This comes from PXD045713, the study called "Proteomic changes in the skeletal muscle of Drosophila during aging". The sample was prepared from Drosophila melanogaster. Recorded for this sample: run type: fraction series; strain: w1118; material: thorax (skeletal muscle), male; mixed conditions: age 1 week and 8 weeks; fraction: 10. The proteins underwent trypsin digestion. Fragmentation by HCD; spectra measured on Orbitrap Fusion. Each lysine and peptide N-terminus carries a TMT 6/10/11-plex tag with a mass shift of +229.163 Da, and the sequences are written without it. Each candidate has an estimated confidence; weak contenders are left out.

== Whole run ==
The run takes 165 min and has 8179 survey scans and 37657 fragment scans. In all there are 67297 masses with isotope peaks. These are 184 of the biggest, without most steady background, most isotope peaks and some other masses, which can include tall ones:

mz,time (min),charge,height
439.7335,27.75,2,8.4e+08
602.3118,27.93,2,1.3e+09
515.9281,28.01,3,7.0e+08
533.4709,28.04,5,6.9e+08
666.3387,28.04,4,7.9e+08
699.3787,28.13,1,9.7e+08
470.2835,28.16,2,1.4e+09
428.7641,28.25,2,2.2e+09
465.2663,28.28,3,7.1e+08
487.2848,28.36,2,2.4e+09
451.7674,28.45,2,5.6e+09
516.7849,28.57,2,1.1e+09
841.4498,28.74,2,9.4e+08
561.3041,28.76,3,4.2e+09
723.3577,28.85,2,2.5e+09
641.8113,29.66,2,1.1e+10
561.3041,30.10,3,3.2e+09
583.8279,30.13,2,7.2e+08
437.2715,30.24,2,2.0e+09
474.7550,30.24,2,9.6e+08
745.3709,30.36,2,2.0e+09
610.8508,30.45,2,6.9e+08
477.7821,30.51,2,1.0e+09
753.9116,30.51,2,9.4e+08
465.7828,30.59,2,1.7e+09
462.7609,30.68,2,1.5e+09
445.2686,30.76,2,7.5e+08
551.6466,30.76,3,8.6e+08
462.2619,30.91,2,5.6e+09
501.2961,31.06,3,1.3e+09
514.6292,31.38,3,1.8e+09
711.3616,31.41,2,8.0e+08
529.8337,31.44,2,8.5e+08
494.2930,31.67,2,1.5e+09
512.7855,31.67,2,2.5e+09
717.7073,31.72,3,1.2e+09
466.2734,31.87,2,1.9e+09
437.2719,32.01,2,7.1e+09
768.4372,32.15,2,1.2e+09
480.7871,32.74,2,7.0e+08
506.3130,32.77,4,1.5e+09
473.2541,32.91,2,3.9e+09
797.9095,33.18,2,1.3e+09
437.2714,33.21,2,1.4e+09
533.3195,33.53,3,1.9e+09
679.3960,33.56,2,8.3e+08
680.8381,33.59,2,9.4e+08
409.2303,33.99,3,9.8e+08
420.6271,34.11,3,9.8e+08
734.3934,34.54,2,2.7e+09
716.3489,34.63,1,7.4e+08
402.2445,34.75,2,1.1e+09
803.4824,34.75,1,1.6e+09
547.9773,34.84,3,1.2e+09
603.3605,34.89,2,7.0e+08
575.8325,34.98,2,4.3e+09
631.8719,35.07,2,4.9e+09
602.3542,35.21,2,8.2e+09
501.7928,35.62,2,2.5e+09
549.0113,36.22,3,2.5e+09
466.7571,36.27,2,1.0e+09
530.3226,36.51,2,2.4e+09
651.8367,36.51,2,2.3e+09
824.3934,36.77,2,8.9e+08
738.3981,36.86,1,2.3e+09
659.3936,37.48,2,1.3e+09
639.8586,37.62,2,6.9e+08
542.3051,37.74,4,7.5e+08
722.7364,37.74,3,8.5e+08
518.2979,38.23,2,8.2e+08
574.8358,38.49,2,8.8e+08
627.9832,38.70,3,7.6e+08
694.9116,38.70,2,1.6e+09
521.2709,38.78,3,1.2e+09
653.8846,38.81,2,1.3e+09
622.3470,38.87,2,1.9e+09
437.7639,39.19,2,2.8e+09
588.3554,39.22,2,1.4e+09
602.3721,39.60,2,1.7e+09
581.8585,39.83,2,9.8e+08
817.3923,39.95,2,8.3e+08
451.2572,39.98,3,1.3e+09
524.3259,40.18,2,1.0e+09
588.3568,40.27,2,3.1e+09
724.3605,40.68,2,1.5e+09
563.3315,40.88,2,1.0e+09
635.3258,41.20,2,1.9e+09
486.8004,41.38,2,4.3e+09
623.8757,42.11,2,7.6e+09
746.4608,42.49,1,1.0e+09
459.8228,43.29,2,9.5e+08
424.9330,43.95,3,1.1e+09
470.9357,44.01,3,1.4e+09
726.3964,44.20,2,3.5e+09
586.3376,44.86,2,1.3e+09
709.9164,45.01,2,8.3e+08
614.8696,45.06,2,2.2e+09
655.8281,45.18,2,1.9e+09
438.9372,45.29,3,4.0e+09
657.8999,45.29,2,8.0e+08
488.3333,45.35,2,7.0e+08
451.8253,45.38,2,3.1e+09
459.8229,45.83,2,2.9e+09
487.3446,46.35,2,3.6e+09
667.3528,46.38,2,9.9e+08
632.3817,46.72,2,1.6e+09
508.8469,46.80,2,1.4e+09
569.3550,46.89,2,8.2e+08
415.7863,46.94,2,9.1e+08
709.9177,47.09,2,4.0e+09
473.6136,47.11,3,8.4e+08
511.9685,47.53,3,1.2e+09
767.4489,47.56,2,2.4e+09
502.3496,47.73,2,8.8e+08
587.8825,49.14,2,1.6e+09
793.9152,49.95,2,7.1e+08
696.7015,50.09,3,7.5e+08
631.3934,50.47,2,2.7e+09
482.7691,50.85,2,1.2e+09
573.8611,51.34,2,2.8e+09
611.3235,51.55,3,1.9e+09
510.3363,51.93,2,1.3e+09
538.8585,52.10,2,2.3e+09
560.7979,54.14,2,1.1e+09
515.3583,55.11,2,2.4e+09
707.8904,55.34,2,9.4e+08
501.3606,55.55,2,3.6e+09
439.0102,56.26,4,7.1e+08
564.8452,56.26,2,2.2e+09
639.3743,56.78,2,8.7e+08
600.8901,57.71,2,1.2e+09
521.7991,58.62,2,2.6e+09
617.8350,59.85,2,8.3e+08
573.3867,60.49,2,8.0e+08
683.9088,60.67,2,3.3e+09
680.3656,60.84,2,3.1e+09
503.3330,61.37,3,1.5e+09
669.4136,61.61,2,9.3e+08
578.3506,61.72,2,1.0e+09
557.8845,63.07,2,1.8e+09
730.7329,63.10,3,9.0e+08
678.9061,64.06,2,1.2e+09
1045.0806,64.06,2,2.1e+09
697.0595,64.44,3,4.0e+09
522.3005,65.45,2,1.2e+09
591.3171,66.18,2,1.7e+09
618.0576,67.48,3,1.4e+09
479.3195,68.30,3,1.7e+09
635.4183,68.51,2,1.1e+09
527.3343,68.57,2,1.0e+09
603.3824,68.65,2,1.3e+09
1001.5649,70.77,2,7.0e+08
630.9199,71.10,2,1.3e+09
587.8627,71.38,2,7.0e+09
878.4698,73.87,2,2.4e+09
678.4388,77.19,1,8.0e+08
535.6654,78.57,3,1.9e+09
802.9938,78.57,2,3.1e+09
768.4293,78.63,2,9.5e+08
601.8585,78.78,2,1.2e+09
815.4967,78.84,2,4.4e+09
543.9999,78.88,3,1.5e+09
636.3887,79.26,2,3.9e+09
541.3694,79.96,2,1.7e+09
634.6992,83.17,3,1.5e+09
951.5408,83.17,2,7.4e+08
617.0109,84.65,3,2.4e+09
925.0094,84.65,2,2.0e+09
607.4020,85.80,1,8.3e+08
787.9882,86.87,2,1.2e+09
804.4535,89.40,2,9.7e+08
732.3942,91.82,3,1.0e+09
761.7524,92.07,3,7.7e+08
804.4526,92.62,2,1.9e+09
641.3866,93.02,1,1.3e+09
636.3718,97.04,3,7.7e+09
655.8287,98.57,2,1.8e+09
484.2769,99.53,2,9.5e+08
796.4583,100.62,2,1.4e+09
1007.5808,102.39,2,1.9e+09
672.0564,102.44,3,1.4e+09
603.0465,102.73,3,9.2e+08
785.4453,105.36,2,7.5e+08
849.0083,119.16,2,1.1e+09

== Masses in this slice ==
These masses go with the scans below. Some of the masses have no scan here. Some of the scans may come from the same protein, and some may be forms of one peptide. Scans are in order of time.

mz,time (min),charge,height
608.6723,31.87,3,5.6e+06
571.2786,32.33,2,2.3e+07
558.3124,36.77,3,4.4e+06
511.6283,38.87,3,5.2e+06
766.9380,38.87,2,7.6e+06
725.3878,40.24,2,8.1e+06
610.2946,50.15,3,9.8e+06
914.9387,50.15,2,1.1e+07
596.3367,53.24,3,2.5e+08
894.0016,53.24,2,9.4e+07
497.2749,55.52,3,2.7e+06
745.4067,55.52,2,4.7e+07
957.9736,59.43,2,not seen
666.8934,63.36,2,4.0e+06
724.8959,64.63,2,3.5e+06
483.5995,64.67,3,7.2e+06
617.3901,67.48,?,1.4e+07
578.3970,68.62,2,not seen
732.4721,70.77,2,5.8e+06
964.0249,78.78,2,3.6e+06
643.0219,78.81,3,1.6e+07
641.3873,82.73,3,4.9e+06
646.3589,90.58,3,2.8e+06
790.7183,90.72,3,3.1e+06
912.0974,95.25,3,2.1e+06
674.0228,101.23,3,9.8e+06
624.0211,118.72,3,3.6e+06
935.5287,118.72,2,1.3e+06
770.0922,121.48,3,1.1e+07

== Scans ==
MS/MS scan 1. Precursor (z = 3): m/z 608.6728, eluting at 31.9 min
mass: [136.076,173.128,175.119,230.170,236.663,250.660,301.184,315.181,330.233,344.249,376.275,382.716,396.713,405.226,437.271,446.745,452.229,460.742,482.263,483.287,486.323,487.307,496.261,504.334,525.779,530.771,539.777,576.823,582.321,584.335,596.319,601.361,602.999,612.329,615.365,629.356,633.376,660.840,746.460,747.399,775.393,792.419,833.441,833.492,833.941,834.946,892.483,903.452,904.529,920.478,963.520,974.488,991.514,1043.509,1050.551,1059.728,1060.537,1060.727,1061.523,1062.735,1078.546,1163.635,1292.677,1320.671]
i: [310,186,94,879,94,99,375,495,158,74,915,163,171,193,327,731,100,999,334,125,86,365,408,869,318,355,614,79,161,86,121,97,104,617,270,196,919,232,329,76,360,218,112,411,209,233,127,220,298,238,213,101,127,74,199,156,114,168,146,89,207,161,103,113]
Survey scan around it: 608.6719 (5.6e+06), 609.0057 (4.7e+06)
Matched peaks: immonium Y at 136.076, whole tag at 230.170, b2++ at 250.660, b3++ at 315.181, y1+ at 376.275, b4++ at 396.713, b5-NH3++ at 452.229, b5++ at 460.742, b2-NH3+ at 483.287, y2-H2O+ at 486.323, y2-NH3+ at 487.307, b6++ at 496.261, y2+ at 504.334, b7-H2O++ at 530.771, b7++ at 539.777, b8++ at 596.319, a3+ at 601.361, precursor-NH3+++ at 602.999, b3-NH3+ at 612.329, y3-H2O+ at 615.365, b3+ at 629.356, y3+ at 633.376, b9++ at 660.840, y4+ at 746.460, b4-NH3+ at 775.393, b4+ at 792.419, y5+ at 833.492, a5+ at 892.483, b5-NH3+ at 903.452, y6+ at 904.529, b5+ at 920.478, a6+ at 963.520, b6-NH3+ at 974.488, b6+ at 991.514, a7+ at 1050.551, b7-H2O+ at 1060.537, b7-NH3+ at 1061.523, b7+ at 1078.546, a9+ at 1292.677, b9+ at 1320.671
Proposed peptide: RNEYQASLEQK (high)
From: Tyrosine-protein phosphatase non-receptor type 61F (Ptp61F, Q9W0G1)

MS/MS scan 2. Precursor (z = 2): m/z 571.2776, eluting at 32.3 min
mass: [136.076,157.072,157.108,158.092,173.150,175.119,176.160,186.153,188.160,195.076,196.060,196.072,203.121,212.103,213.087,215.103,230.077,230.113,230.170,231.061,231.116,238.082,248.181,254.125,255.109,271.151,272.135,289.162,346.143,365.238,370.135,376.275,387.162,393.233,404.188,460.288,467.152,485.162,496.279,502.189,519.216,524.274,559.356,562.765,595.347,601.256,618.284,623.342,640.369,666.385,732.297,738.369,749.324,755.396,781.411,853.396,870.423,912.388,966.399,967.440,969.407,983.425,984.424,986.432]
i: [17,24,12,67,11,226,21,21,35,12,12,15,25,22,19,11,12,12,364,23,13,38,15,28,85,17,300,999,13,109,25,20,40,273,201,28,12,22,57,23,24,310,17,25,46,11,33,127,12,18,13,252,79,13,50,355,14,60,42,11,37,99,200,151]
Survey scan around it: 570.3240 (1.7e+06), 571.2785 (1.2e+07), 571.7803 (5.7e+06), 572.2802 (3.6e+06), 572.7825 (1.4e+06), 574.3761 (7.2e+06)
Matched peaks: immonium Y at 136.076, y1-H2O+ at 157.108, y1-NH3+ at 158.092, y1+ at 175.119, internal MV-CO at 203.121, internal VD at 215.103, internal DN at 230.077, whole tag at 230.170, internal DD at 231.061, internal MV at 231.116, y2-H2O+ at 271.151, y2-NH3+ at 272.135, y2+ at 289.162, internal MVD at 346.143, a1+ at 365.238, y3-NH3+ at 387.162, b1+ at 393.233, y3+ at 404.188, a2+ at 496.279, y4-NH3+ at 502.189, y4+ at 519.216, b2+ at 524.274, precursor-NH3++ at 562.765, a3+ at 595.347, y5-NH3+ at 601.256, y5+ at 618.284, b3+ at 623.342, y6-NH3+ at 732.297, b4+ at 738.369, y6+ at 749.324, b5+ at 853.396, b6+ at 967.440
Proposed peptide: YMVDDNR (high)
From: LDLR chaperone boca (boca, Q8T9B6)

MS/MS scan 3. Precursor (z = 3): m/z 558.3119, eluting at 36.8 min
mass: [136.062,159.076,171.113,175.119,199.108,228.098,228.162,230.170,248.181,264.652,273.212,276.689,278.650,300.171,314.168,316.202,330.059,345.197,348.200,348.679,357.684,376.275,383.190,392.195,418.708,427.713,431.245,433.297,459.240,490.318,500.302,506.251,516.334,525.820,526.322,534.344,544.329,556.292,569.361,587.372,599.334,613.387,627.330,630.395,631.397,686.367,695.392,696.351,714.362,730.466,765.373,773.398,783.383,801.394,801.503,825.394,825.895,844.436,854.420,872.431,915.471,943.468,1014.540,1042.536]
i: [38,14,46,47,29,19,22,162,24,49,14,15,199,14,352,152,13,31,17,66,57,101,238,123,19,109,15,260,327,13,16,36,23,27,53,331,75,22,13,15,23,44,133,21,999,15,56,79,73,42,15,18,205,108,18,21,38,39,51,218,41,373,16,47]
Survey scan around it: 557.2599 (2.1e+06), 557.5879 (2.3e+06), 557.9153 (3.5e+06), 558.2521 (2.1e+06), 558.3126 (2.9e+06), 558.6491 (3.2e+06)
Matched peaks: internal AS at 159.076, internal AV at 171.113, internal PT at 199.108, whole tag at 230.170, y4++ at 316.202, b1+ at 345.197, y1+ at 376.275, a2+ at 431.245, y2+ at 433.297, b2+ at 459.240, y3-H2O+ at 516.334, y3+ at 534.344, b3+ at 556.292, y11-NH3++ at 599.334, y4-H2O+ at 613.387, b4+ at 627.330, y4+ at 631.397, a5+ at 686.367, b5-H2O+ at 696.351, b5+ at 714.362, y5+ at 730.466, a6+ at 773.398, b6-H2O+ at 783.383, b6+ at 801.394, y6+ at 801.503, a7+ at 844.436, b7-H2O+ at 854.420, b7+ at 872.431, a8+ at 915.471, b8+ at 943.468, a9+ at 1014.540, b9+ at 1042.536
Proposed peptide: DNPASSAAVPTGK (high)
From: 17S U2 SnRNP complex component HTATSF1 (barc, Q7K204)

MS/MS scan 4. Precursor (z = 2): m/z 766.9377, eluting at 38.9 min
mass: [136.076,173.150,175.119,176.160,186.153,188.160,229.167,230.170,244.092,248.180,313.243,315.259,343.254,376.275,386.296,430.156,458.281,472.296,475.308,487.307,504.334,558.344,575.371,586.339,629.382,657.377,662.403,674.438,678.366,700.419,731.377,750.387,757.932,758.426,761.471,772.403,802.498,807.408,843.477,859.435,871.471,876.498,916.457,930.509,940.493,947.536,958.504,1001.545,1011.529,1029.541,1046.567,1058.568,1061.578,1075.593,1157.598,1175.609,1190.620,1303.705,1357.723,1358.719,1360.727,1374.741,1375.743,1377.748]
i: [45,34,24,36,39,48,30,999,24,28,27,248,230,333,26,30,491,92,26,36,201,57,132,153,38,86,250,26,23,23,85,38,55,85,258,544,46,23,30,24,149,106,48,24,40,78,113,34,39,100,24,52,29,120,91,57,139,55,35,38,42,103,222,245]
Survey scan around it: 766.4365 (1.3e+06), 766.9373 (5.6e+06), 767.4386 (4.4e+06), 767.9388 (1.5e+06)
Matched peaks: whole tag at 230.170, internal DQ at 244.092, a1+ at 315.259, b1+ at 343.254, y1+ at 376.275, internal DQAD at 430.156, b2+ at 458.281, y2-NH3+ at 487.307, y2+ at 504.334, a3+ at 558.344, y3+ at 575.371, b3+ at 586.339, a4+ at 629.382, b4+ at 657.377, y4+ at 662.403, precursor-H2O++ at 757.932, precursor-NH3++ at 758.426, y5+ at 761.471, b5+ at 772.403, a6+ at 843.477, b6+ at 871.471, y6+ at 876.498, y7-NH3+ at 930.509, b7-H2O+ at 940.493, y7+ at 947.536, b7+ at 958.504, a8+ at 1001.545, b8-H2O+ at 1011.529, b8+ at 1029.541, y8-NH3+ at 1058.568, y8+ at 1075.593, b9+ at 1157.598, y9+ at 1190.620
Proposed peptide: IDQADVSAQK (high)
From: SD04942p (ca, Q8T9D9)

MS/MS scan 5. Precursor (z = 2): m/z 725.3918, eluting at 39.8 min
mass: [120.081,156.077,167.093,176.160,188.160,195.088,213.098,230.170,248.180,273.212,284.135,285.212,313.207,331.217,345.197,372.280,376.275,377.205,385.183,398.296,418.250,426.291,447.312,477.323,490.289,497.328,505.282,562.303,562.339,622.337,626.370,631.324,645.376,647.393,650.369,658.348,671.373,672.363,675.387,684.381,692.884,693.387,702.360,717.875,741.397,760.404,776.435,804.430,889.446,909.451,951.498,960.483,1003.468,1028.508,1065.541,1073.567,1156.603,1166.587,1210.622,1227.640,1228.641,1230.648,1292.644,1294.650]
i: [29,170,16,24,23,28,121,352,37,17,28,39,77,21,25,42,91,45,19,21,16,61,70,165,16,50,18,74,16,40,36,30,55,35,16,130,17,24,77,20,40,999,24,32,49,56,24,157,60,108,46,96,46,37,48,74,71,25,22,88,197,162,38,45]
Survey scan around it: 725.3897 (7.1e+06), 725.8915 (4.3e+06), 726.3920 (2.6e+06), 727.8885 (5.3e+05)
Matched peaks: whole tag at 230.170, b1+ at 345.197, y1+ at 376.275, y2+ at 447.312, y3+ at 562.339, b4+ at 631.324, b5+ at 702.360, b7+ at 1003.468
Proposed peptide: DGTQAWDAK (fairly high)
From: LDLR chaperone boca (boca, Q8T9B6)

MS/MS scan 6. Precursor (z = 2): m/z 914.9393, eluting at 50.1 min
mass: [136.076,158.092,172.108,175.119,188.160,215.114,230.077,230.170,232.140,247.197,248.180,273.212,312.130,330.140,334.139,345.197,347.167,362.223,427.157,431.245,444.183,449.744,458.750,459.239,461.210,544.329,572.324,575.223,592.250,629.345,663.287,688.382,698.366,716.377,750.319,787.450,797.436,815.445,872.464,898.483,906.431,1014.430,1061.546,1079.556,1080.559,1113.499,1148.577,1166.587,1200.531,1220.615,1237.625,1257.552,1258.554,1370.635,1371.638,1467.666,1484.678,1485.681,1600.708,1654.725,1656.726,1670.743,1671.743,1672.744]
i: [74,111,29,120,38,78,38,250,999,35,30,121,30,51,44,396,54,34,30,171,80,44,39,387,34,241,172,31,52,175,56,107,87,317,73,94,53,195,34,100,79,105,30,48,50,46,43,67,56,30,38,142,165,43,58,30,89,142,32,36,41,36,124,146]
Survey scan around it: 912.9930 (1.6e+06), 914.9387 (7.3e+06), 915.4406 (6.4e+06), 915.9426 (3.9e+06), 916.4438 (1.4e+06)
Matched peaks: immonium Y at 136.076, y1-NH3+ at 158.092, y1+ at 175.119, y2-NH3+ at 215.114, internal ND at 230.077, whole tag at 230.170, y2+ at 232.140, y3-NH3+ at 330.140, b1+ at 345.197, y3+ at 347.167, a2+ at 431.245, y4-NH3+ at 444.183, b2+ at 459.239, y4+ at 461.210, a3+ at 544.329, b3+ at 572.324, y5-NH3+ at 575.223, y5+ at 592.250, b4+ at 629.345, y6+ at 663.287, a5+ at 688.382, b5-H2O+ at 698.366, b5+ at 716.377, y7+ at 750.319, a6+ at 787.450, b6-H2O+ at 797.436, b6+ at 815.445, b7-H2O+ at 898.483, precursor-NH3++ at 906.431, y9+ at 1014.430, b8-H2O+ at 1061.546, b8+ at 1079.556, b8+ M+1 at 1080.559, y10+ at 1113.499, b9-H2O+ at 1148.577, b9+ at 1166.587, y11+ at 1200.531, b10+ at 1237.625, y12+ at 1257.552, y12+ M+1 at 1258.554, y13+ at 1370.635, y13+ M+1 at 1371.638, y14+ at 1484.678, y14+ M+1 at 1485.681
Proposed peptide: DNLGSVTYSAMNDGR (high)
From: Protein lingerer (lig, Q86S05)

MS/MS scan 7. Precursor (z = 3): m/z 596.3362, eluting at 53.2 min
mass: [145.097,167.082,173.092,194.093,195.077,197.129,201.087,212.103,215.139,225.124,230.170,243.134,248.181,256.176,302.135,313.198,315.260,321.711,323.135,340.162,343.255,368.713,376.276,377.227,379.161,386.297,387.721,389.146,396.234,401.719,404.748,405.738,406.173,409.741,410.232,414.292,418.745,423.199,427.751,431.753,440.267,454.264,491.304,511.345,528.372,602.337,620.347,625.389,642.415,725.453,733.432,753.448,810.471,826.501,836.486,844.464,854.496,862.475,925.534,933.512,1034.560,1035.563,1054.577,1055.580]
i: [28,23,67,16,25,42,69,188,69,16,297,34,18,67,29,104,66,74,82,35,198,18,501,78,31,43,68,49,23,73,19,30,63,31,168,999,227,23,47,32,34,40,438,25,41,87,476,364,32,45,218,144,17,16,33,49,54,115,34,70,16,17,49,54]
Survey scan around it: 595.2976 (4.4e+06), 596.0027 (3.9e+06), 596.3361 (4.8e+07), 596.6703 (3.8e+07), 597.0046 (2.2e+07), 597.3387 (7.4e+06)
Matched peaks: internal TA-CO at 145.097, internal TA at 173.092, internal AE at 201.087, internal PN at 212.103, internal EL-CO at 215.139, internal EL-H2O at 225.124, whole tag at 230.170, internal EL at 243.134, internal TAE at 302.135, a1+ at 315.260, internal PNQ at 340.162, b1+ at 343.255, y1+ at 376.276, a2+ at 386.297, b2+ at 414.292, y2+ at 491.304, b3+ at 511.345, y3-H2O+ at 602.337, y3+ at 620.347, b4+ at 625.389, a5+ at 725.453, y4+ at 733.432, b5+ at 753.448, a6+ at 826.501, b6-H2O+ at 836.486, y5-H2O+ at 844.464, b6+ at 854.496, y5+ at 862.475, b7+ at 925.534, y6+ at 933.512, y7+ at 1034.560, y7+ M+1 at 1035.563, b8+ at 1054.577, b8+ M+1 at 1055.580
Proposed peptide: IAPNQTAELEDK (high)
From: Protein 4.1 homolog (cora, Q9V8R9)

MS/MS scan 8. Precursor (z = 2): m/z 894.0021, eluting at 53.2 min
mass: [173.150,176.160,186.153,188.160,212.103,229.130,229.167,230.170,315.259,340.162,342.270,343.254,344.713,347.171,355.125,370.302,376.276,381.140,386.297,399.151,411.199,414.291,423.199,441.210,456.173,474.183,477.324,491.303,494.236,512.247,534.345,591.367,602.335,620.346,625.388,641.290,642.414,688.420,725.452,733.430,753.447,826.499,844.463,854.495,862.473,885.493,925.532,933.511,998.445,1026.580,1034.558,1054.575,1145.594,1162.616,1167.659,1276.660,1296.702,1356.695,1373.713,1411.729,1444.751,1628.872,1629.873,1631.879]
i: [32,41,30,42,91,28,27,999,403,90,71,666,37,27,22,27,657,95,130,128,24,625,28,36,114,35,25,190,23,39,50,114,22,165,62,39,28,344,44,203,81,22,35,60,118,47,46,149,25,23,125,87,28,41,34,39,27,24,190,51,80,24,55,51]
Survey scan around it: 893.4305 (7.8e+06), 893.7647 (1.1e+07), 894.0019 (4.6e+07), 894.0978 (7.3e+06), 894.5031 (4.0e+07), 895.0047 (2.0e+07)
The same neutral mass as scan 7, at another charge and at about the same time. Shared peaks include that scan's b8+, y1+, y2+, y3+, y4+, y5+, y6+ and y7+.
Matched peaks: internal PN at 212.103, whole tag at 230.170, a1+ at 315.259, internal PNQ at 340.162, b1+ at 343.254, y1+ at 376.276, a2+ at 386.297, internal APNQ at 411.199, b2+ at 414.291, internal PNQT at 441.210, y2+ at 491.303, internal PNQTA at 512.247, y3-H2O+ at 602.335, y3+ at 620.346, b4+ at 625.388, internal PNQTAE at 641.290, a5+ at 725.452, y4+ at 733.430, b5+ at 753.447, a6+ at 826.499, y5-H2O+ at 844.463, b6+ at 854.495, y5+ at 862.473, precursor-NH3++ at 885.493, b7+ at 925.532, y6+ at 933.511, a8+ at 1026.580, y7+ at 1034.558, b8+ at 1054.575, y8-NH3+ at 1145.594, y8+ at 1162.616, b9+ at 1167.659, y9+ at 1276.660, b10+ at 1296.702, y10-NH3+ at 1356.695, y10+ at 1373.713, b11+ at 1411.729, y11+ at 1444.751
Proposed peptide: IAPNQTAELEDK (high)
From: Protein 4.1 homolog (cora, Q9V8R9)

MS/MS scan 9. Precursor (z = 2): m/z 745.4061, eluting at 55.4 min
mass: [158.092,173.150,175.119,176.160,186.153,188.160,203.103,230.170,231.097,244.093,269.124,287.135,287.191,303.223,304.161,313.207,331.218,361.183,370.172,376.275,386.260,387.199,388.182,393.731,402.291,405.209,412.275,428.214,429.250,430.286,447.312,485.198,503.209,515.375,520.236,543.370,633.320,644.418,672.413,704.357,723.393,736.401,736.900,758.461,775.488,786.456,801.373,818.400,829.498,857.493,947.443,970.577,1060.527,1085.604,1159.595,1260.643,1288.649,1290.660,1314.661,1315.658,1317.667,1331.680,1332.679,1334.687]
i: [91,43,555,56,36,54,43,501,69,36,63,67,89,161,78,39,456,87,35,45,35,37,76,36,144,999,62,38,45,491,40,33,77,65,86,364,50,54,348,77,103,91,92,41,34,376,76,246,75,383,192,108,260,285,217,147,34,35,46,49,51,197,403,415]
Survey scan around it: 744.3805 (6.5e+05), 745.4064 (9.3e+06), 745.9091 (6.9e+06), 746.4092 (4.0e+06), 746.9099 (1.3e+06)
Matched peaks: y1-NH3+ at 158.092, y1+ at 175.119, internal TE-CO at 203.103, whole tag at 230.170, internal TE at 231.097, internal EN at 244.093, y2-NH3+ at 287.135, a1+ at 303.223, y2+ at 304.161, b1+ at 331.218, y3-H2O+ at 387.199, y3-NH3+ at 388.182, a2+ at 402.291, y3+ at 405.209, b2-H2O+ at 412.275, internal IENA at 428.214, b2+ at 430.286, y4-NH3+ at 503.209, a3+ at 515.375, y4+ at 520.236, b3+ at 543.370, y5+ at 633.320, a4+ at 644.418, b4+ at 672.413, y6+ at 704.357, precursor-H2O++ at 736.401, precursor-NH3++ at 736.900, a5+ at 758.461, b5+ at 786.456, y7-NH3+ at 801.373, y7+ at 818.400, a6+ at 829.498, b6+ at 857.493, y8+ at 947.443, b7+ at 970.577, y9+ at 1060.527, b8+ at 1085.604, y10+ at 1159.595
Proposed peptide: TVIENALDTER (high)
From: Protein unc-13 homolog 4B (stac, Q9VBY8)

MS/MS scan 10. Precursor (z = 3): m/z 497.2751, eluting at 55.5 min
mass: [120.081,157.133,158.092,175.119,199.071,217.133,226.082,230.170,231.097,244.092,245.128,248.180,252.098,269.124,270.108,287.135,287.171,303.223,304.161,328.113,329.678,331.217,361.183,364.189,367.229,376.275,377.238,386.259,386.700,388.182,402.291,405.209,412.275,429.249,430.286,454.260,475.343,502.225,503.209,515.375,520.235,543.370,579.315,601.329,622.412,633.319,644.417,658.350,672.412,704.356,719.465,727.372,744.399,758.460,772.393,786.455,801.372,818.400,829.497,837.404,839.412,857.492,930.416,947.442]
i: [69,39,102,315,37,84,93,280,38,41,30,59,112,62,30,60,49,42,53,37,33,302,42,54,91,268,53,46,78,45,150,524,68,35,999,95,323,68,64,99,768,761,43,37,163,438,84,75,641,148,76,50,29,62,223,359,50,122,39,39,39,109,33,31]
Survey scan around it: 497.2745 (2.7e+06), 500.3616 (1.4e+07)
Same neutral mass as scan 9, at another charge and at about the same time. The peaks in common include that scan's y1+, y2+, y3+, y4+, y5+, y6+, y7+ and y8+.
Matched peaks: y1-NH3+ at 158.092, y1+ at 175.119, internal EN-H2O at 226.082, whole tag at 230.170, internal TE at 231.097, internal EN at 244.092, y2-NH3+ at 287.135, a1+ at 303.223, y2+ at 304.161, b1+ at 331.217, y3-NH3+ at 388.182, a2+ at 402.291, y3+ at 405.209, b2-H2O+ at 412.275, b2+ at 430.286, y4-H2O+ at 502.225, y4-NH3+ at 503.209, a3+ at 515.375, y4+ at 520.235, b3+ at 543.370, y5+ at 633.319, a4+ at 644.417, b4+ at 672.412, y6+ at 704.356, a5+ at 758.460, b5+ at 786.455, y7-NH3+ at 801.372, y7+ at 818.400, a6+ at 829.497, b6+ at 857.492, y8-NH3+ at 930.416, y8+ at 947.442
Proposed peptide: TVIENALDTER (high)
From: Protein unc-13 homolog 4B (stac, Q9VBY8)

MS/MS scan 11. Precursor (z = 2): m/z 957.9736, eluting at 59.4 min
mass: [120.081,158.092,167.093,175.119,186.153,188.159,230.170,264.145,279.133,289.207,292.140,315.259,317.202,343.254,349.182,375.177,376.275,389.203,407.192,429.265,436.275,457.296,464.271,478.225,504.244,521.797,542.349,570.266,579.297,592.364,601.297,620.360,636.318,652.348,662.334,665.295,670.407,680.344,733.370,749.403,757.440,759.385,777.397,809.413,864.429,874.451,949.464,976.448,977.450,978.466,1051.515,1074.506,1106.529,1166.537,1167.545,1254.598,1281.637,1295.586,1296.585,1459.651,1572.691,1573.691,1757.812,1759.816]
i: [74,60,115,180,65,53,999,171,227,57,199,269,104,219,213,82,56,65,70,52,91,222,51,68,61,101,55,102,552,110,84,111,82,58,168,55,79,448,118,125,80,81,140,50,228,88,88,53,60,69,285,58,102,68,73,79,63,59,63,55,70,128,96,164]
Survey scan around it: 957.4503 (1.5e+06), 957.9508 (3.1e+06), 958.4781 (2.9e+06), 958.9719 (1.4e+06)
Matched peaks: immonium F at 120.081, y1-NH3+ at 158.092, y1+ at 175.119, whole tag at 230.170, a1+ at 315.259, b1+ at 343.254, y3+ at 349.182, b2+ at 457.296, y4+ at 478.225, a3+ at 592.364, b3+ at 620.360, b4+ at 749.403, y7+ at 809.413, b5+ at 864.429, precursor-NH3++ at 949.464, b6+ at 978.466, y9+ at 1051.515, b7+ at 1106.529, y10+ at 1166.537, y10+ M+1 at 1167.545, y11+ at 1295.586, y11+ M+1 at 1296.585, y13+ at 1572.691, y13+ M+1 at 1573.691
Proposed peptide: INYEDNQFAIESSR (high)
From: SD04942p (ca, Q8T9D9)

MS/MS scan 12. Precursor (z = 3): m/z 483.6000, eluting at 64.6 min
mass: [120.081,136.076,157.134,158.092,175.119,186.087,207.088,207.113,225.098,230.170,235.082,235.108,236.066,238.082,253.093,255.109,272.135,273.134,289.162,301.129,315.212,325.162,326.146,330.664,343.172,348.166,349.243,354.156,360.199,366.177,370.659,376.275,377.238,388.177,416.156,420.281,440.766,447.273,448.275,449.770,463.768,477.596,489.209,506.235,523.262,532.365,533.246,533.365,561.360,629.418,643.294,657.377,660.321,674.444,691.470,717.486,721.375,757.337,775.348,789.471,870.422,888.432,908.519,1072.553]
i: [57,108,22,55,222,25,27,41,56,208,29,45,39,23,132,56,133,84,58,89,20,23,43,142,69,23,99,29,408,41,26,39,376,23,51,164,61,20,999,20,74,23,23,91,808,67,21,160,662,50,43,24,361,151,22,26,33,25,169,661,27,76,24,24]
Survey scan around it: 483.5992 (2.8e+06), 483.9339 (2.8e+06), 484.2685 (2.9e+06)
Matched peaks: immonium F at 120.081, immonium Y at 136.076, y1-NH3+ at 158.092, y1+ at 175.119, internal AN at 186.087, internal YA-CO at 207.113, internal DH-CO at 225.098, whole tag at 230.170, internal YA at 235.108, internal DH at 253.093, y2-NH3+ at 272.135, internal HY-CO at 273.134, y2+ at 289.162, internal HY at 301.129, y5++ at 330.664, y3-NH3+ at 343.172, a1+ at 349.243, y3+ at 360.199, internal LDH at 366.177, b1+ at 377.238, y6++ at 388.177, internal DHY at 416.156, a2+ at 420.281, b2+ at 448.275, b6++ at 463.768, precursor-H2O+++ at 477.596, y4-NH3+ at 506.235, y4+ at 523.262, a3+ at 533.365, b3+ at 561.360, y5-NH3+ at 643.294, y5+ at 660.321, b4+ at 674.444, y6-H2O+ at 757.337, y6+ at 775.348, b5+ at 789.471, y7-H2O+ at 870.422, y7+ at 888.432, b6-H2O+ at 908.519, y9+ at 1072.553
Proposed peptide: FAILDHYANR (high)
From: RH40246p (Dmel\CG5612, Q8SXF2)

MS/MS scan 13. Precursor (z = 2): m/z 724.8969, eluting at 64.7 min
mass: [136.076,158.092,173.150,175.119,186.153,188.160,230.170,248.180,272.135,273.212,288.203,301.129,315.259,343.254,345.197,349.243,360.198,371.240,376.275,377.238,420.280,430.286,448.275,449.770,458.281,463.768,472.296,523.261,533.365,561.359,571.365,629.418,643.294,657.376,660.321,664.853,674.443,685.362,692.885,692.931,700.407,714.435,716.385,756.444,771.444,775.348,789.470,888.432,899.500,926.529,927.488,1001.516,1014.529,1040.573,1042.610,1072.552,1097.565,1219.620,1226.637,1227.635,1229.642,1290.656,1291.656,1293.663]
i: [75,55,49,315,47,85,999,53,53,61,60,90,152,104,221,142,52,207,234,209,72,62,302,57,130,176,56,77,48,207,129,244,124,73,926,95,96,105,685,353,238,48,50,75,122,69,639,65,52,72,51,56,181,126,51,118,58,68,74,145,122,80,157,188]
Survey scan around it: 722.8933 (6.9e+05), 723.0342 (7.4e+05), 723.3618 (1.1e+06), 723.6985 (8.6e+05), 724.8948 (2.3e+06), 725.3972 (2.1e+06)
The same neutral mass as scan 12, in a different charge state and at about the same time. The peaks in common include that scan's b6++, y1+, y3+, y4+, y5+, y6+, y7+ and y9+.
Matched peaks: immonium Y at 136.076, y1-NH3+ at 158.092, y1+ at 175.119, whole tag at 230.170, y2-NH3+ at 272.135, a1+ at 349.243, y3+ at 360.198, b1+ at 377.238, a2+ at 420.280, b2+ at 448.275, b6++ at 463.768, y4+ at 523.261, a3+ at 533.365, b3+ at 561.359, y5-NH3+ at 643.294, y5+ at 660.321, b4+ at 674.443, precursor-NH3++ at 716.385, y6+ at 775.348, b5+ at 789.470, y7+ at 888.432, b6+ at 926.529, y8+ at 1001.516, y9+ at 1072.552
Proposed peptide: FAILDHYANR (high)
From: RH40246p (Dmel\CG5612, Q8SXF2)

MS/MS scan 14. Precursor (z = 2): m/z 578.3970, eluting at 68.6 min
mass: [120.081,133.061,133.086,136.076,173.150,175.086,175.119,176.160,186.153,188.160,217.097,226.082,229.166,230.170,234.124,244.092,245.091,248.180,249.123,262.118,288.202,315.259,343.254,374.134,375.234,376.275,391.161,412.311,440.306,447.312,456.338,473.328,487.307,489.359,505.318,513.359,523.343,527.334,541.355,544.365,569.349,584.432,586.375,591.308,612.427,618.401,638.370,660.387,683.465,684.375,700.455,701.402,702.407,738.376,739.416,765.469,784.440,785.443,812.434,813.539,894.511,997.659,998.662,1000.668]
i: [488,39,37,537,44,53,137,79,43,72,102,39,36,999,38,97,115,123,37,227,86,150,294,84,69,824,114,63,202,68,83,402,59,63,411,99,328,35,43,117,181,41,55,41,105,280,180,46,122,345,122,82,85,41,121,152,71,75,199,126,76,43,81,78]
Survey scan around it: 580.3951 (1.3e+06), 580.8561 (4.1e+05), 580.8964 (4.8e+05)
Matched peaks: whole tag at 230.170, a1+ at 315.259, b1+ at 343.254, y1+ at 376.275, b2+ at 456.338, y2+ at 473.328, b3+ at 513.359, y3-NH3+ at 527.334, y3+ at 544.365, a4+ at 584.432, b4+ at 612.427, b5+ at 683.465, y5+ at 700.455, y6+ at 813.539
Proposed peptide: ILGVAPK (high)
From: ATP synthase subunit alpha, mitochondrial (blw, P35381)

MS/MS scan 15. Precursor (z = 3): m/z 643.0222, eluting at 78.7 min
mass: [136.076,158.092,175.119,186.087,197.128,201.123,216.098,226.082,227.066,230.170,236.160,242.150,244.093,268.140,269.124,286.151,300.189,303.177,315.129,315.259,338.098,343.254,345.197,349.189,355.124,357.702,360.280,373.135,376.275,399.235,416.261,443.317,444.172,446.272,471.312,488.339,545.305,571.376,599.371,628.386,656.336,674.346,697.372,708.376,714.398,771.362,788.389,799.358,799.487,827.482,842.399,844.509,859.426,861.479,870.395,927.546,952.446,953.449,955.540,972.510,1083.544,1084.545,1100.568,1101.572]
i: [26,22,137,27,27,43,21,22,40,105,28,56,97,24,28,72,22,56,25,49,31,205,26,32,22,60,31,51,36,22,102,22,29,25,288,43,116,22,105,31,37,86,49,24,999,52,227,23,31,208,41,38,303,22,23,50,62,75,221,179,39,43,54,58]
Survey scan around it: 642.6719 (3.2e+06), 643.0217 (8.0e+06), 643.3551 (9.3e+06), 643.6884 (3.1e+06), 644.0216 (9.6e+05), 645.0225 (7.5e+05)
Matched peaks: y1-NH3+ at 158.092, y1+ at 175.119, internal AN at 186.087, internal QD-CO at 216.098, whole tag at 230.170, internal LQ at 242.150, internal QD at 244.093, y2-NH3+ at 286.151, y2+ at 303.177, internal ANE at 315.129, a1+ at 315.259, b1+ at 343.254, internal NEE-H2O at 355.124, internal NEE at 373.135, y3-NH3+ at 399.235, y3+ at 416.261, a2+ at 443.317, internal ANEE at 444.172, b2+ at 471.312, y4+ at 545.305, a3+ at 571.376, b3+ at 599.371, y5-H2O+ at 656.336, y5+ at 674.346, b4-NH3+ at 697.372, b4+ at 714.398, y6-NH3+ at 771.362, y6+ at 788.389, a5+ at 799.487, b5+ at 827.482, y7-NH3+ at 842.399, y7+ at 859.426, a6+ at 927.546, b6+ at 955.540, y8+ at 972.510, y9-NH3+ at 1083.544, y9-NH3+ M+1 at 1084.545, y9+ at 1100.568, y9+ M+1 at 1101.572
Proposed peptide: LQQDLQLANEEIQR (high)
From: c-Myc-binding protein homolog (CG17202, Q9VG76)

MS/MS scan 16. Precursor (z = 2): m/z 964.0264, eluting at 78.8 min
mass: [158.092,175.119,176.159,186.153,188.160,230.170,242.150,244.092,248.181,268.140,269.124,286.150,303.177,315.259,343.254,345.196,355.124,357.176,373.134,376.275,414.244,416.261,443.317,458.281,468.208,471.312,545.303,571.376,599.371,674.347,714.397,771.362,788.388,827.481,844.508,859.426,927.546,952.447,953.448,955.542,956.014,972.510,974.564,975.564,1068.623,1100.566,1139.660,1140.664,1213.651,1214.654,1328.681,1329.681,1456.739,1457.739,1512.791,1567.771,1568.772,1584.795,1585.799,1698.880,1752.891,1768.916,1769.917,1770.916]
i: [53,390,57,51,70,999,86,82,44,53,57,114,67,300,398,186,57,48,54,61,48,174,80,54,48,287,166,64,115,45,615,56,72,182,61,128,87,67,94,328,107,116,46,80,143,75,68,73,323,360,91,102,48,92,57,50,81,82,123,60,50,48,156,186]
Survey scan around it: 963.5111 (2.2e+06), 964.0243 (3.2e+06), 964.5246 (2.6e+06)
The same neutral mass as scan 15, in a different charge state and at about the same time. The peaks in common include that scan's y2+, y3+, y4+, y5+, y6+, y7+, y8+ and y9+.
Matched peaks: y1-NH3+ at 158.092, y1+ at 175.119, whole tag at 230.170, internal LQ at 242.150, internal QD at 244.092, y2-NH3+ at 286.150, y2+ at 303.177, a1+ at 315.259, b1+ at 343.254, internal NEE-H2O at 355.124, internal QDL at 357.176, internal NEE at 373.134, y3+ at 416.261, a2+ at 443.317, b2+ at 471.312, y4+ at 545.303, a3+ at 571.376, b3+ at 599.371, y5+ at 674.347, b4+ at 714.397, y6-NH3+ at 771.362, y6+ at 788.388, b5+ at 827.481, y7+ at 859.426, a6+ at 927.546, b6+ at 955.542, y8+ at 972.510, b7+ at 1068.623, y9+ at 1100.566, b8+ at 1139.660, b8+ M+1 at 1140.664, y10+ at 1213.651, y10+ M+1 at 1214.654, y11+ at 1328.681, y11+ M+1 at 1329.681, y12+ at 1456.739, y13-NH3+ at 1567.771, y13-NH3+ M+1 at 1568.772, y13+ at 1584.795, y13+ M+1 at 1585.799
Proposed peptide: LQQDLQLANEEIQR (high)
From: c-Myc-binding protein homolog (CG17202, Q9VG76)

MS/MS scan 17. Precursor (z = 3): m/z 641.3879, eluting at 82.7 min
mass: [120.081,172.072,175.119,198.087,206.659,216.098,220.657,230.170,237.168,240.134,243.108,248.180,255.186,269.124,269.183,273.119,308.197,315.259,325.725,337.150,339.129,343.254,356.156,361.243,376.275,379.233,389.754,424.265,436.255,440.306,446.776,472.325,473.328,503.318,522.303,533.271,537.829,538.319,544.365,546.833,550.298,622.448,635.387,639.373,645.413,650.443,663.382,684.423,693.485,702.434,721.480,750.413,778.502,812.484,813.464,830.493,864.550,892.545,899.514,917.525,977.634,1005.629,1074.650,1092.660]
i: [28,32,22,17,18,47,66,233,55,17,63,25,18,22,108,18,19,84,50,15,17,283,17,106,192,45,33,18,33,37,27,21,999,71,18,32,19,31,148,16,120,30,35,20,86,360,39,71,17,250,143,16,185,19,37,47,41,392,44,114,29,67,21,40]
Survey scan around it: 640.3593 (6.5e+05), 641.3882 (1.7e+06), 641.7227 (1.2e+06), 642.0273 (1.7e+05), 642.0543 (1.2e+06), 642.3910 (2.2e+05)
Matched peaks: internal GN at 172.072, internal SQ-H2O at 198.087, internal SQ at 216.098, whole tag at 230.170, y2++ at 237.168, internal AGN at 243.108, internal SQG at 273.119, internal PPL at 308.197, a1+ at 315.259, b1+ at 343.254, y1+ at 376.275, internal PPLA at 379.233, internal PPLAG at 436.255, b2+ at 440.306, y2+ at 473.328, y3+ at 544.365, internal PPLAGN at 550.298, a4+ at 622.448, precursor-H2O+++ at 635.387, y4+ at 645.413, b4+ at 650.443, y5-H2O+ at 684.423, a5+ at 693.485, y5+ at 702.434, b5+ at 721.480, b6+ at 778.502, y6-H2O+ at 812.484, y6-NH3+ at 813.464, y6+ at 830.493, a7+ at 864.550, b7+ at 892.545, y7-H2O+ at 899.514, y7+ at 917.525, a8+ at 977.634, b8+ at 1005.629, b9-H2O+ at 1074.650, b9+ at 1092.660
Proposed peptide: IPPLAGNISQGTAPK (high)
From: RE33655p (Dmel\CG34141, Q0E9E6)

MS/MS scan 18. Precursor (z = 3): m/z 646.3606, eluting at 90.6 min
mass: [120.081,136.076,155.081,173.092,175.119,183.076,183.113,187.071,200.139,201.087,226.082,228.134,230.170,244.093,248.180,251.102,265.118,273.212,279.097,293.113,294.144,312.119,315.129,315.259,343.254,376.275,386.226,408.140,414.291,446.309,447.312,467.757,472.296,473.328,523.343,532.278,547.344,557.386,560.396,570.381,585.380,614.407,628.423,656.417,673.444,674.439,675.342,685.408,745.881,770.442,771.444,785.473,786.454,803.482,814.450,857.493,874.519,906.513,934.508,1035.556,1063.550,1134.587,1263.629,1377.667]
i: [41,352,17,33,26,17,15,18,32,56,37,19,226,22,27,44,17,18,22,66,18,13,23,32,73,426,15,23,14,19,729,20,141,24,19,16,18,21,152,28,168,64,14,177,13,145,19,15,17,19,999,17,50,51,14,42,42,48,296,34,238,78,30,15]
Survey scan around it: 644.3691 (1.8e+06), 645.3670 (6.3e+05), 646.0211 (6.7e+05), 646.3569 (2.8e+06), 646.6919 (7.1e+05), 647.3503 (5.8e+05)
Matched peaks: immonium Y at 136.076, internal EA-CO at 173.092, internal EA-H2O at 183.076, internal AD at 187.071, internal NL-CO at 200.139, internal EA at 201.087, internal EN-H2O at 226.082, internal NL at 228.134, whole tag at 230.170, internal EN at 244.093, internal DY-CO at 251.102, internal YE-CO at 265.118, internal DY at 279.097, internal YE at 293.113, internal AEN at 315.129, a1+ at 315.259, b1+ at 343.254, y1+ at 376.275, internal DYE at 408.140, y2+ at 447.312, b2+ at 472.296, y12+++ at 532.278, a3+ at 557.386, y3+ at 560.396, b3+ at 585.380, a4+ at 628.423, b4+ at 656.417, y4+ at 674.439, b5+ at 771.444, y5-H2O+ at 785.473, y5-NH3+ at 786.454, y5+ at 803.482, y6-NH3+ at 857.493, y6+ at 874.519, a6+ at 906.513, b6+ at 934.508, a7+ at 1035.556, b7+ at 1063.550, b8+ at 1134.587, b9+ at 1263.629, b10+ at 1377.667
Proposed peptide: LELADYEAENLAK (high)
From: LP21163p (RSG7, Q9VXA3)

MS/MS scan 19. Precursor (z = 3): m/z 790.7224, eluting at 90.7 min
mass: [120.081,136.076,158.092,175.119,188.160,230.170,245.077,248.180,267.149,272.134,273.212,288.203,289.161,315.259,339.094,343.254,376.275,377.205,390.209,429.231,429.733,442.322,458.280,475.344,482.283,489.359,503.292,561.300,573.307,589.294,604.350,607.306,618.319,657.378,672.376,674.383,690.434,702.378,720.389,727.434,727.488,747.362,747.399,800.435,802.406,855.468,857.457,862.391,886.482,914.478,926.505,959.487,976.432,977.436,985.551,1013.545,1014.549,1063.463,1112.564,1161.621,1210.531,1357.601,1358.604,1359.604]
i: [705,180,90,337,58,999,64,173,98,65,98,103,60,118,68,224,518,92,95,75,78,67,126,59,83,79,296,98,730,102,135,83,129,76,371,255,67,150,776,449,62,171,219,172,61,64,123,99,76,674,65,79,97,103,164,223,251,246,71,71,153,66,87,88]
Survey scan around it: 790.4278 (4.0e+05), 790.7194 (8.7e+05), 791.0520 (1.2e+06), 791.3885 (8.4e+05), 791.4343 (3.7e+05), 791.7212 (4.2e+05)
Matched peaks: immonium F at 120.081, y1-NH3+ at 158.092, y1+ at 175.119, whole tag at 230.170, internal DE at 245.077, y2-NH3+ at 272.134, y2+ at 289.161, a1+ at 315.259, b1+ at 343.254, y3+ at 390.209, b2+ at 458.280, y4+ at 503.292, b3+ at 573.307, y5+ at 618.319, b4+ at 672.376, y6+ at 747.362, b5+ at 800.435, b6+ at 857.457, y7+ at 862.391, a7+ at 886.482, b7+ at 914.478, y8+ at 976.432, y8+ M+1 at 977.436, a8+ at 985.551, b8+ at 1013.545, b8+ M+1 at 1014.549, y9+ at 1063.463, y10+ at 1210.531, y11+ at 1357.601, y11+ M+1 at 1358.604, y11+ M+2 at 1359.604
Proposed peptide: LDDVQGGVFFSNDEDLTNR (high)
From: GH10609p (yellow-d, Q9W1R1)

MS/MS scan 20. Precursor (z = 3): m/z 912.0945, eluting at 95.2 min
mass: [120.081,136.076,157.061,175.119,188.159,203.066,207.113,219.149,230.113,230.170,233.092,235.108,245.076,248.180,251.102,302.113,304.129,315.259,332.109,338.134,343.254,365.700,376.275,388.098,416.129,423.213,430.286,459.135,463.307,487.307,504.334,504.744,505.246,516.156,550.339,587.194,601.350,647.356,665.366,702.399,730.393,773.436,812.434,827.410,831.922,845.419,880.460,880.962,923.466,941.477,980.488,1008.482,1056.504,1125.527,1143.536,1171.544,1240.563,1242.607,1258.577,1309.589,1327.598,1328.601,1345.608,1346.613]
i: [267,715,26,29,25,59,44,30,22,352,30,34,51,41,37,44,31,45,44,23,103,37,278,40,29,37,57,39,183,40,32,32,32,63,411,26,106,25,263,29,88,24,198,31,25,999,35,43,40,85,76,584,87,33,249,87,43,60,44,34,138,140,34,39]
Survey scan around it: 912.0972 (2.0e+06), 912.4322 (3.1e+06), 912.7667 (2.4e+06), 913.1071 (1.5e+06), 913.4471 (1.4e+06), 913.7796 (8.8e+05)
Matched peaks: immonium F at 120.081, immonium Y at 136.076, internal SD at 203.066, internal SF-CO at 207.113, whole tag at 230.170, internal YS-H2O at 233.092, internal SF at 235.108, internal ED at 245.076, internal YS at 251.102, a1+ at 315.259, internal SDE at 332.109, internal YSS at 338.134, b1+ at 343.254, y1+ at 376.275, b2+ at 430.286, y2+ at 463.307, b3+ at 487.307, y3+ at 550.339, b4+ at 601.350, y4-H2O+ at 647.356, y4+ at 665.366, a5+ at 702.399, b5+ at 730.393, y5+ at 812.434, b6-H2O+ at 827.410, b6+ at 845.419, y6-H2O+ at 923.466, y6+ at 941.477, a7+ at 980.488, b7+ at 1008.482, y7+ at 1056.504, y8-H2O+ at 1125.527, y8+ at 1143.536, b8+ at 1171.544, b9-H2O+ at 1240.563, y9+ at 1242.607, b9+ at 1258.577, b10-H2O+ at 1327.598, b10-H2O+ M+1 at 1328.601, b10+ at 1345.608, b10+ M+1 at 1346.613
Proposed peptide: LSGNEDYYSSFVSDEFDSSK (high)
From: Dementin, isoform H (Dmtn, E1JJ71)

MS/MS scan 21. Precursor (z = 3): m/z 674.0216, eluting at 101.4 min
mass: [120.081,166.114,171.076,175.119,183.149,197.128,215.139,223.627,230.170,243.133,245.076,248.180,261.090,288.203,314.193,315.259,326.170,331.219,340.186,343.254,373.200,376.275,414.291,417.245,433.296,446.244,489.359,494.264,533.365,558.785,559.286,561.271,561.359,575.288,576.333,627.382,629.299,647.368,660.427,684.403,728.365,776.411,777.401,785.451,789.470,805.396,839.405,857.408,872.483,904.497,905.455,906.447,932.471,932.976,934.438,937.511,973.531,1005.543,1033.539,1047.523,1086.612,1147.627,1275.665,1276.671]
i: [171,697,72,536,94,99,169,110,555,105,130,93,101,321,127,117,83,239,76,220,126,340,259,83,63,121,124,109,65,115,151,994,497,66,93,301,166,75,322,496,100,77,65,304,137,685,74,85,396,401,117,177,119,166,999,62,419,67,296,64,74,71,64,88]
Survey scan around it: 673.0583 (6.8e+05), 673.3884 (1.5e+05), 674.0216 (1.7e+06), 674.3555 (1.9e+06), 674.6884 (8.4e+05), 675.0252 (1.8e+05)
Matched peaks: y1+ at 175.119, internal IT-H2O at 197.128, internal IT at 215.139, whole tag at 230.170, internal EI at 243.133, internal ME at 261.090, y2+ at 288.203, y5++ at 314.193, b1+ at 331.219, internal PLE at 340.186, y3+ at 417.245, b2+ at 446.244, b3+ at 561.271, y5+ at 627.382, y6+ at 684.403, a5+ at 777.401, y7+ at 785.451, b5+ at 805.396, y8+ at 872.483, a6+ at 906.447, b6+ at 934.438, y9+ at 973.531, b7+ at 1047.523, y10+ at 1086.612
Proposed peptide: TDDIMEITSTGPLEIR (high)
From: Guanine nucleotide-binding protein-like 3 homolog (Ns1, Q8MT06)

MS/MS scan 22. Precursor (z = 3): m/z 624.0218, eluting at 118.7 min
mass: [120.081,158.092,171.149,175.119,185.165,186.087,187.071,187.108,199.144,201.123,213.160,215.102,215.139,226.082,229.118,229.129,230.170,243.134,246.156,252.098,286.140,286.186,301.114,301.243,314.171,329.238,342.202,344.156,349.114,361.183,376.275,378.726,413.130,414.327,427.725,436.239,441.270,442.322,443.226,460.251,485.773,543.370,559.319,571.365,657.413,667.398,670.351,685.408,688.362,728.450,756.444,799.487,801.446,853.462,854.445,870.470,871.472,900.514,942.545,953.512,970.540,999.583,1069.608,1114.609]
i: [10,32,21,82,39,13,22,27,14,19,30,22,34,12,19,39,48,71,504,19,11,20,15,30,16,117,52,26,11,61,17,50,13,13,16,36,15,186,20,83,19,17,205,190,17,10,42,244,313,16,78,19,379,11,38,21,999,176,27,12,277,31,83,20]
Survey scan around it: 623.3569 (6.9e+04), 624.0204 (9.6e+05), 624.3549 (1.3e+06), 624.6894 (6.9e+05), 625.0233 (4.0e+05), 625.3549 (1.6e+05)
Matched peaks: y1-NH3+ at 158.092, internal VV-CO at 171.149, y1+ at 175.119, internal VL-CO at 185.165, internal NA at 186.087, internal AD at 187.071, internal DV-CO at 187.108, internal VV at 199.144, internal EV-CO at 201.123, internal VL at 213.160, internal DV at 215.102, internal IE-CO at 215.139, internal EV at 229.118, y2-NH3+ at 229.129, whole tag at 230.170, internal IE at 243.134, y2+ at 246.156, internal ADV at 286.140, internal NAD at 301.114, a1+ at 301.243, internal DVV at 314.171, b1+ at 329.238, internal VLE at 342.202, y3-NH3+ at 344.156, y3+ at 361.183, a2+ at 414.327, internal VVLE at 441.270, b2+ at 442.322, y4-NH3+ at 443.226, y4+ at 460.251, a3+ at 543.370, y5+ at 559.319, b3+ at 571.365, a4+ at 657.413, b4-H2O+ at 667.398, y6-H2O+ at 670.351, b4+ at 685.408, y6+ at 688.362, a5+ at 728.450, b5+ at 756.444, y7+ at 801.446, b6-H2O+ at 853.462, b6-NH3+ at 854.445, b6+ at 871.472, y8+ at 900.514, a7+ at 942.545, b7-NH3+ at 953.512, b7+ at 970.540, y9+ at 999.583, b8+ at 1069.608, y10+ at 1114.609
Proposed peptide: VIENADVVLEVVDAR (high)
From: Guanine nucleotide-binding protein-like 3 homolog (Ns1, Q8MT06)

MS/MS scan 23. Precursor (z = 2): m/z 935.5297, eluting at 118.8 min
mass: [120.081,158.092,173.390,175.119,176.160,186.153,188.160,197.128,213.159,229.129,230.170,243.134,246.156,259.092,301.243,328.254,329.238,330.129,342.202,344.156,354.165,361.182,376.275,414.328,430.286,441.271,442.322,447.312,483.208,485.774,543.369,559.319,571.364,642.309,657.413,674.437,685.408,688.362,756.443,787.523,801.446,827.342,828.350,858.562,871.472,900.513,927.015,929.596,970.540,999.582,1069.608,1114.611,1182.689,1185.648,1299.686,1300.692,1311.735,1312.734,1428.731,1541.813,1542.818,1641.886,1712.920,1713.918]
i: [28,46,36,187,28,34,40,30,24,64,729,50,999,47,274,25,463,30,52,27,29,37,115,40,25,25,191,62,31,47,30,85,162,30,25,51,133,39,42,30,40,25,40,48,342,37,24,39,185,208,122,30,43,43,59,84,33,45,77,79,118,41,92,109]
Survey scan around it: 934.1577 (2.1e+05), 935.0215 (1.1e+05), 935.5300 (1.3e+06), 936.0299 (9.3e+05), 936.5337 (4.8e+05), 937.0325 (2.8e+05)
The same neutral mass as scan 22, at another charge and at about the same time. Shared peaks include scan 22's y2+, y3+, y5+, y6+, y7+, y8+, y9+ and y10+.
Matched peaks: y1-NH3+ at 158.092, y1+ at 175.119, internal VL at 213.159, y2-NH3+ at 229.129, whole tag at 230.170, internal IE at 243.134, y2+ at 246.156, a1+ at 301.243, b1+ at 329.238, internal VLE at 342.202, y3-NH3+ at 344.156, y3+ at 361.182, a2+ at 414.328, internal VVLE at 441.271, b2+ at 442.322, a3+ at 543.369, y5+ at 559.319, b3+ at 571.364, a4+ at 657.413, b4+ at 685.408, y6+ at 688.362, b5+ at 756.443, y7+ at 801.446, b6+ at 871.472, y8+ at 900.513, precursor-NH3++ at 927.015, b7+ at 970.540, y9+ at 999.582, b8+ at 1069.608, y10+ at 1114.611, b9+ at 1182.689, y11+ at 1185.648, y12+ at 1299.686, y12+ M+1 at 1300.692, b10+ at 1311.735, b10+ M+1 at 1312.734, y13+ at 1428.731, y14+ at 1541.813, y14+ M+1 at 1542.818
Proposed peptide: VIENADVVLEVVDAR (high)
From: Guanine nucleotide-binding protein-like 3 homolog (Ns1, Q8MT06)

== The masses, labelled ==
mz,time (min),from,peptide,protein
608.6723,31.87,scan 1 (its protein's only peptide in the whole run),RNEYQASLEQK,Ptp61F (rests on one peptide)
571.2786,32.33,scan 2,YMVDDNR,boca
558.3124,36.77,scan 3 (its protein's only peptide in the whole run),DNPASSAAVPTGK,barc (rests on one peptide)
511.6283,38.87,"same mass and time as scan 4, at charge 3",IDQADVSAQK,SD04942p (Q8T9D9)
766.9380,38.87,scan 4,IDQADVSAQK,SD04942p (Q8T9D9)
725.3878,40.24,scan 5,DGTQAWDAK,boca
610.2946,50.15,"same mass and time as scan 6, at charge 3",DNLGSVTYSAMNDGR,lig
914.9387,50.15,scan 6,DNLGSVTYSAMNDGR,lig
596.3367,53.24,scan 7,IAPNQTAELEDK,cora
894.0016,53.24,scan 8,IAPNQTAELEDK,cora
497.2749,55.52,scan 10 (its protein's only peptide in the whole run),TVIENALDTER,stac (rests on one peptide)
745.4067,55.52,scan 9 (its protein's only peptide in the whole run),TVIENALDTER,stac (rests on one peptide)
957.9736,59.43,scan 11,INYEDNQFAIESSR,SD04942p (Q8T9D9)
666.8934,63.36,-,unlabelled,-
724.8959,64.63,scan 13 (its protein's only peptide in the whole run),FAILDHYANR,RH40246p (Q8SXF2) (rests on one peptide)
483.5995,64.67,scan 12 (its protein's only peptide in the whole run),FAILDHYANR,RH40246p (Q8SXF2) (rests on one peptide)
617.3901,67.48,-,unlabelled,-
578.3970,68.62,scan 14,ILGVAPK,blw
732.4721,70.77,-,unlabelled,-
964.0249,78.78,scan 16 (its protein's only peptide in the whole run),LQQDLQLANEEIQR,CG17202 (rests on one peptide)
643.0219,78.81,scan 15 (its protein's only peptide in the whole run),LQQDLQLANEEIQR,CG17202 (rests on one peptide)
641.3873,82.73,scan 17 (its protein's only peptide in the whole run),IPPLAGNISQGTAPK,RE33655p (Q0E9E6) (rests on one peptide)
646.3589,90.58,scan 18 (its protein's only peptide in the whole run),LELADYEAENLAK,RSG7 (rests on one peptide)
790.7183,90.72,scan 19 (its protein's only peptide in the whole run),LDDVQGGVFFSNDEDLTNR,yellow-d (rests on one peptide)
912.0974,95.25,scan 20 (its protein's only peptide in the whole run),LSGNEDYYSSFVSDEFDSSK,Dmtn (rests on one peptide)
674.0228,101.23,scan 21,TDDIMEITSTGPLEIR,Ns1
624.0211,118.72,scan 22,VIENADVVLEVVDAR,Ns1
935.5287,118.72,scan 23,VIENADVVLEVVDAR,Ns1
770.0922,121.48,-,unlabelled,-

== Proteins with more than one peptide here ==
- Scans 2 and 5: 2 peptides of LDLR chaperone boca (boca, Q8T9B6). These scans cover residues 130-136 and 143-151 of its 180 residues.
- Scans 4 and 11: 2 peptides of SD04942p (ca, Q8T9D9). These scans cover residues 441-450 and 949-962 of its 1121 residues.
- Scans 21, 22 and 23: 2 peptides of Guanine nucleotide-binding protein-like 3 homolog (Ns1, Q8MT06). These scans cover residues 147-161 and 462-477 of its 581 residues.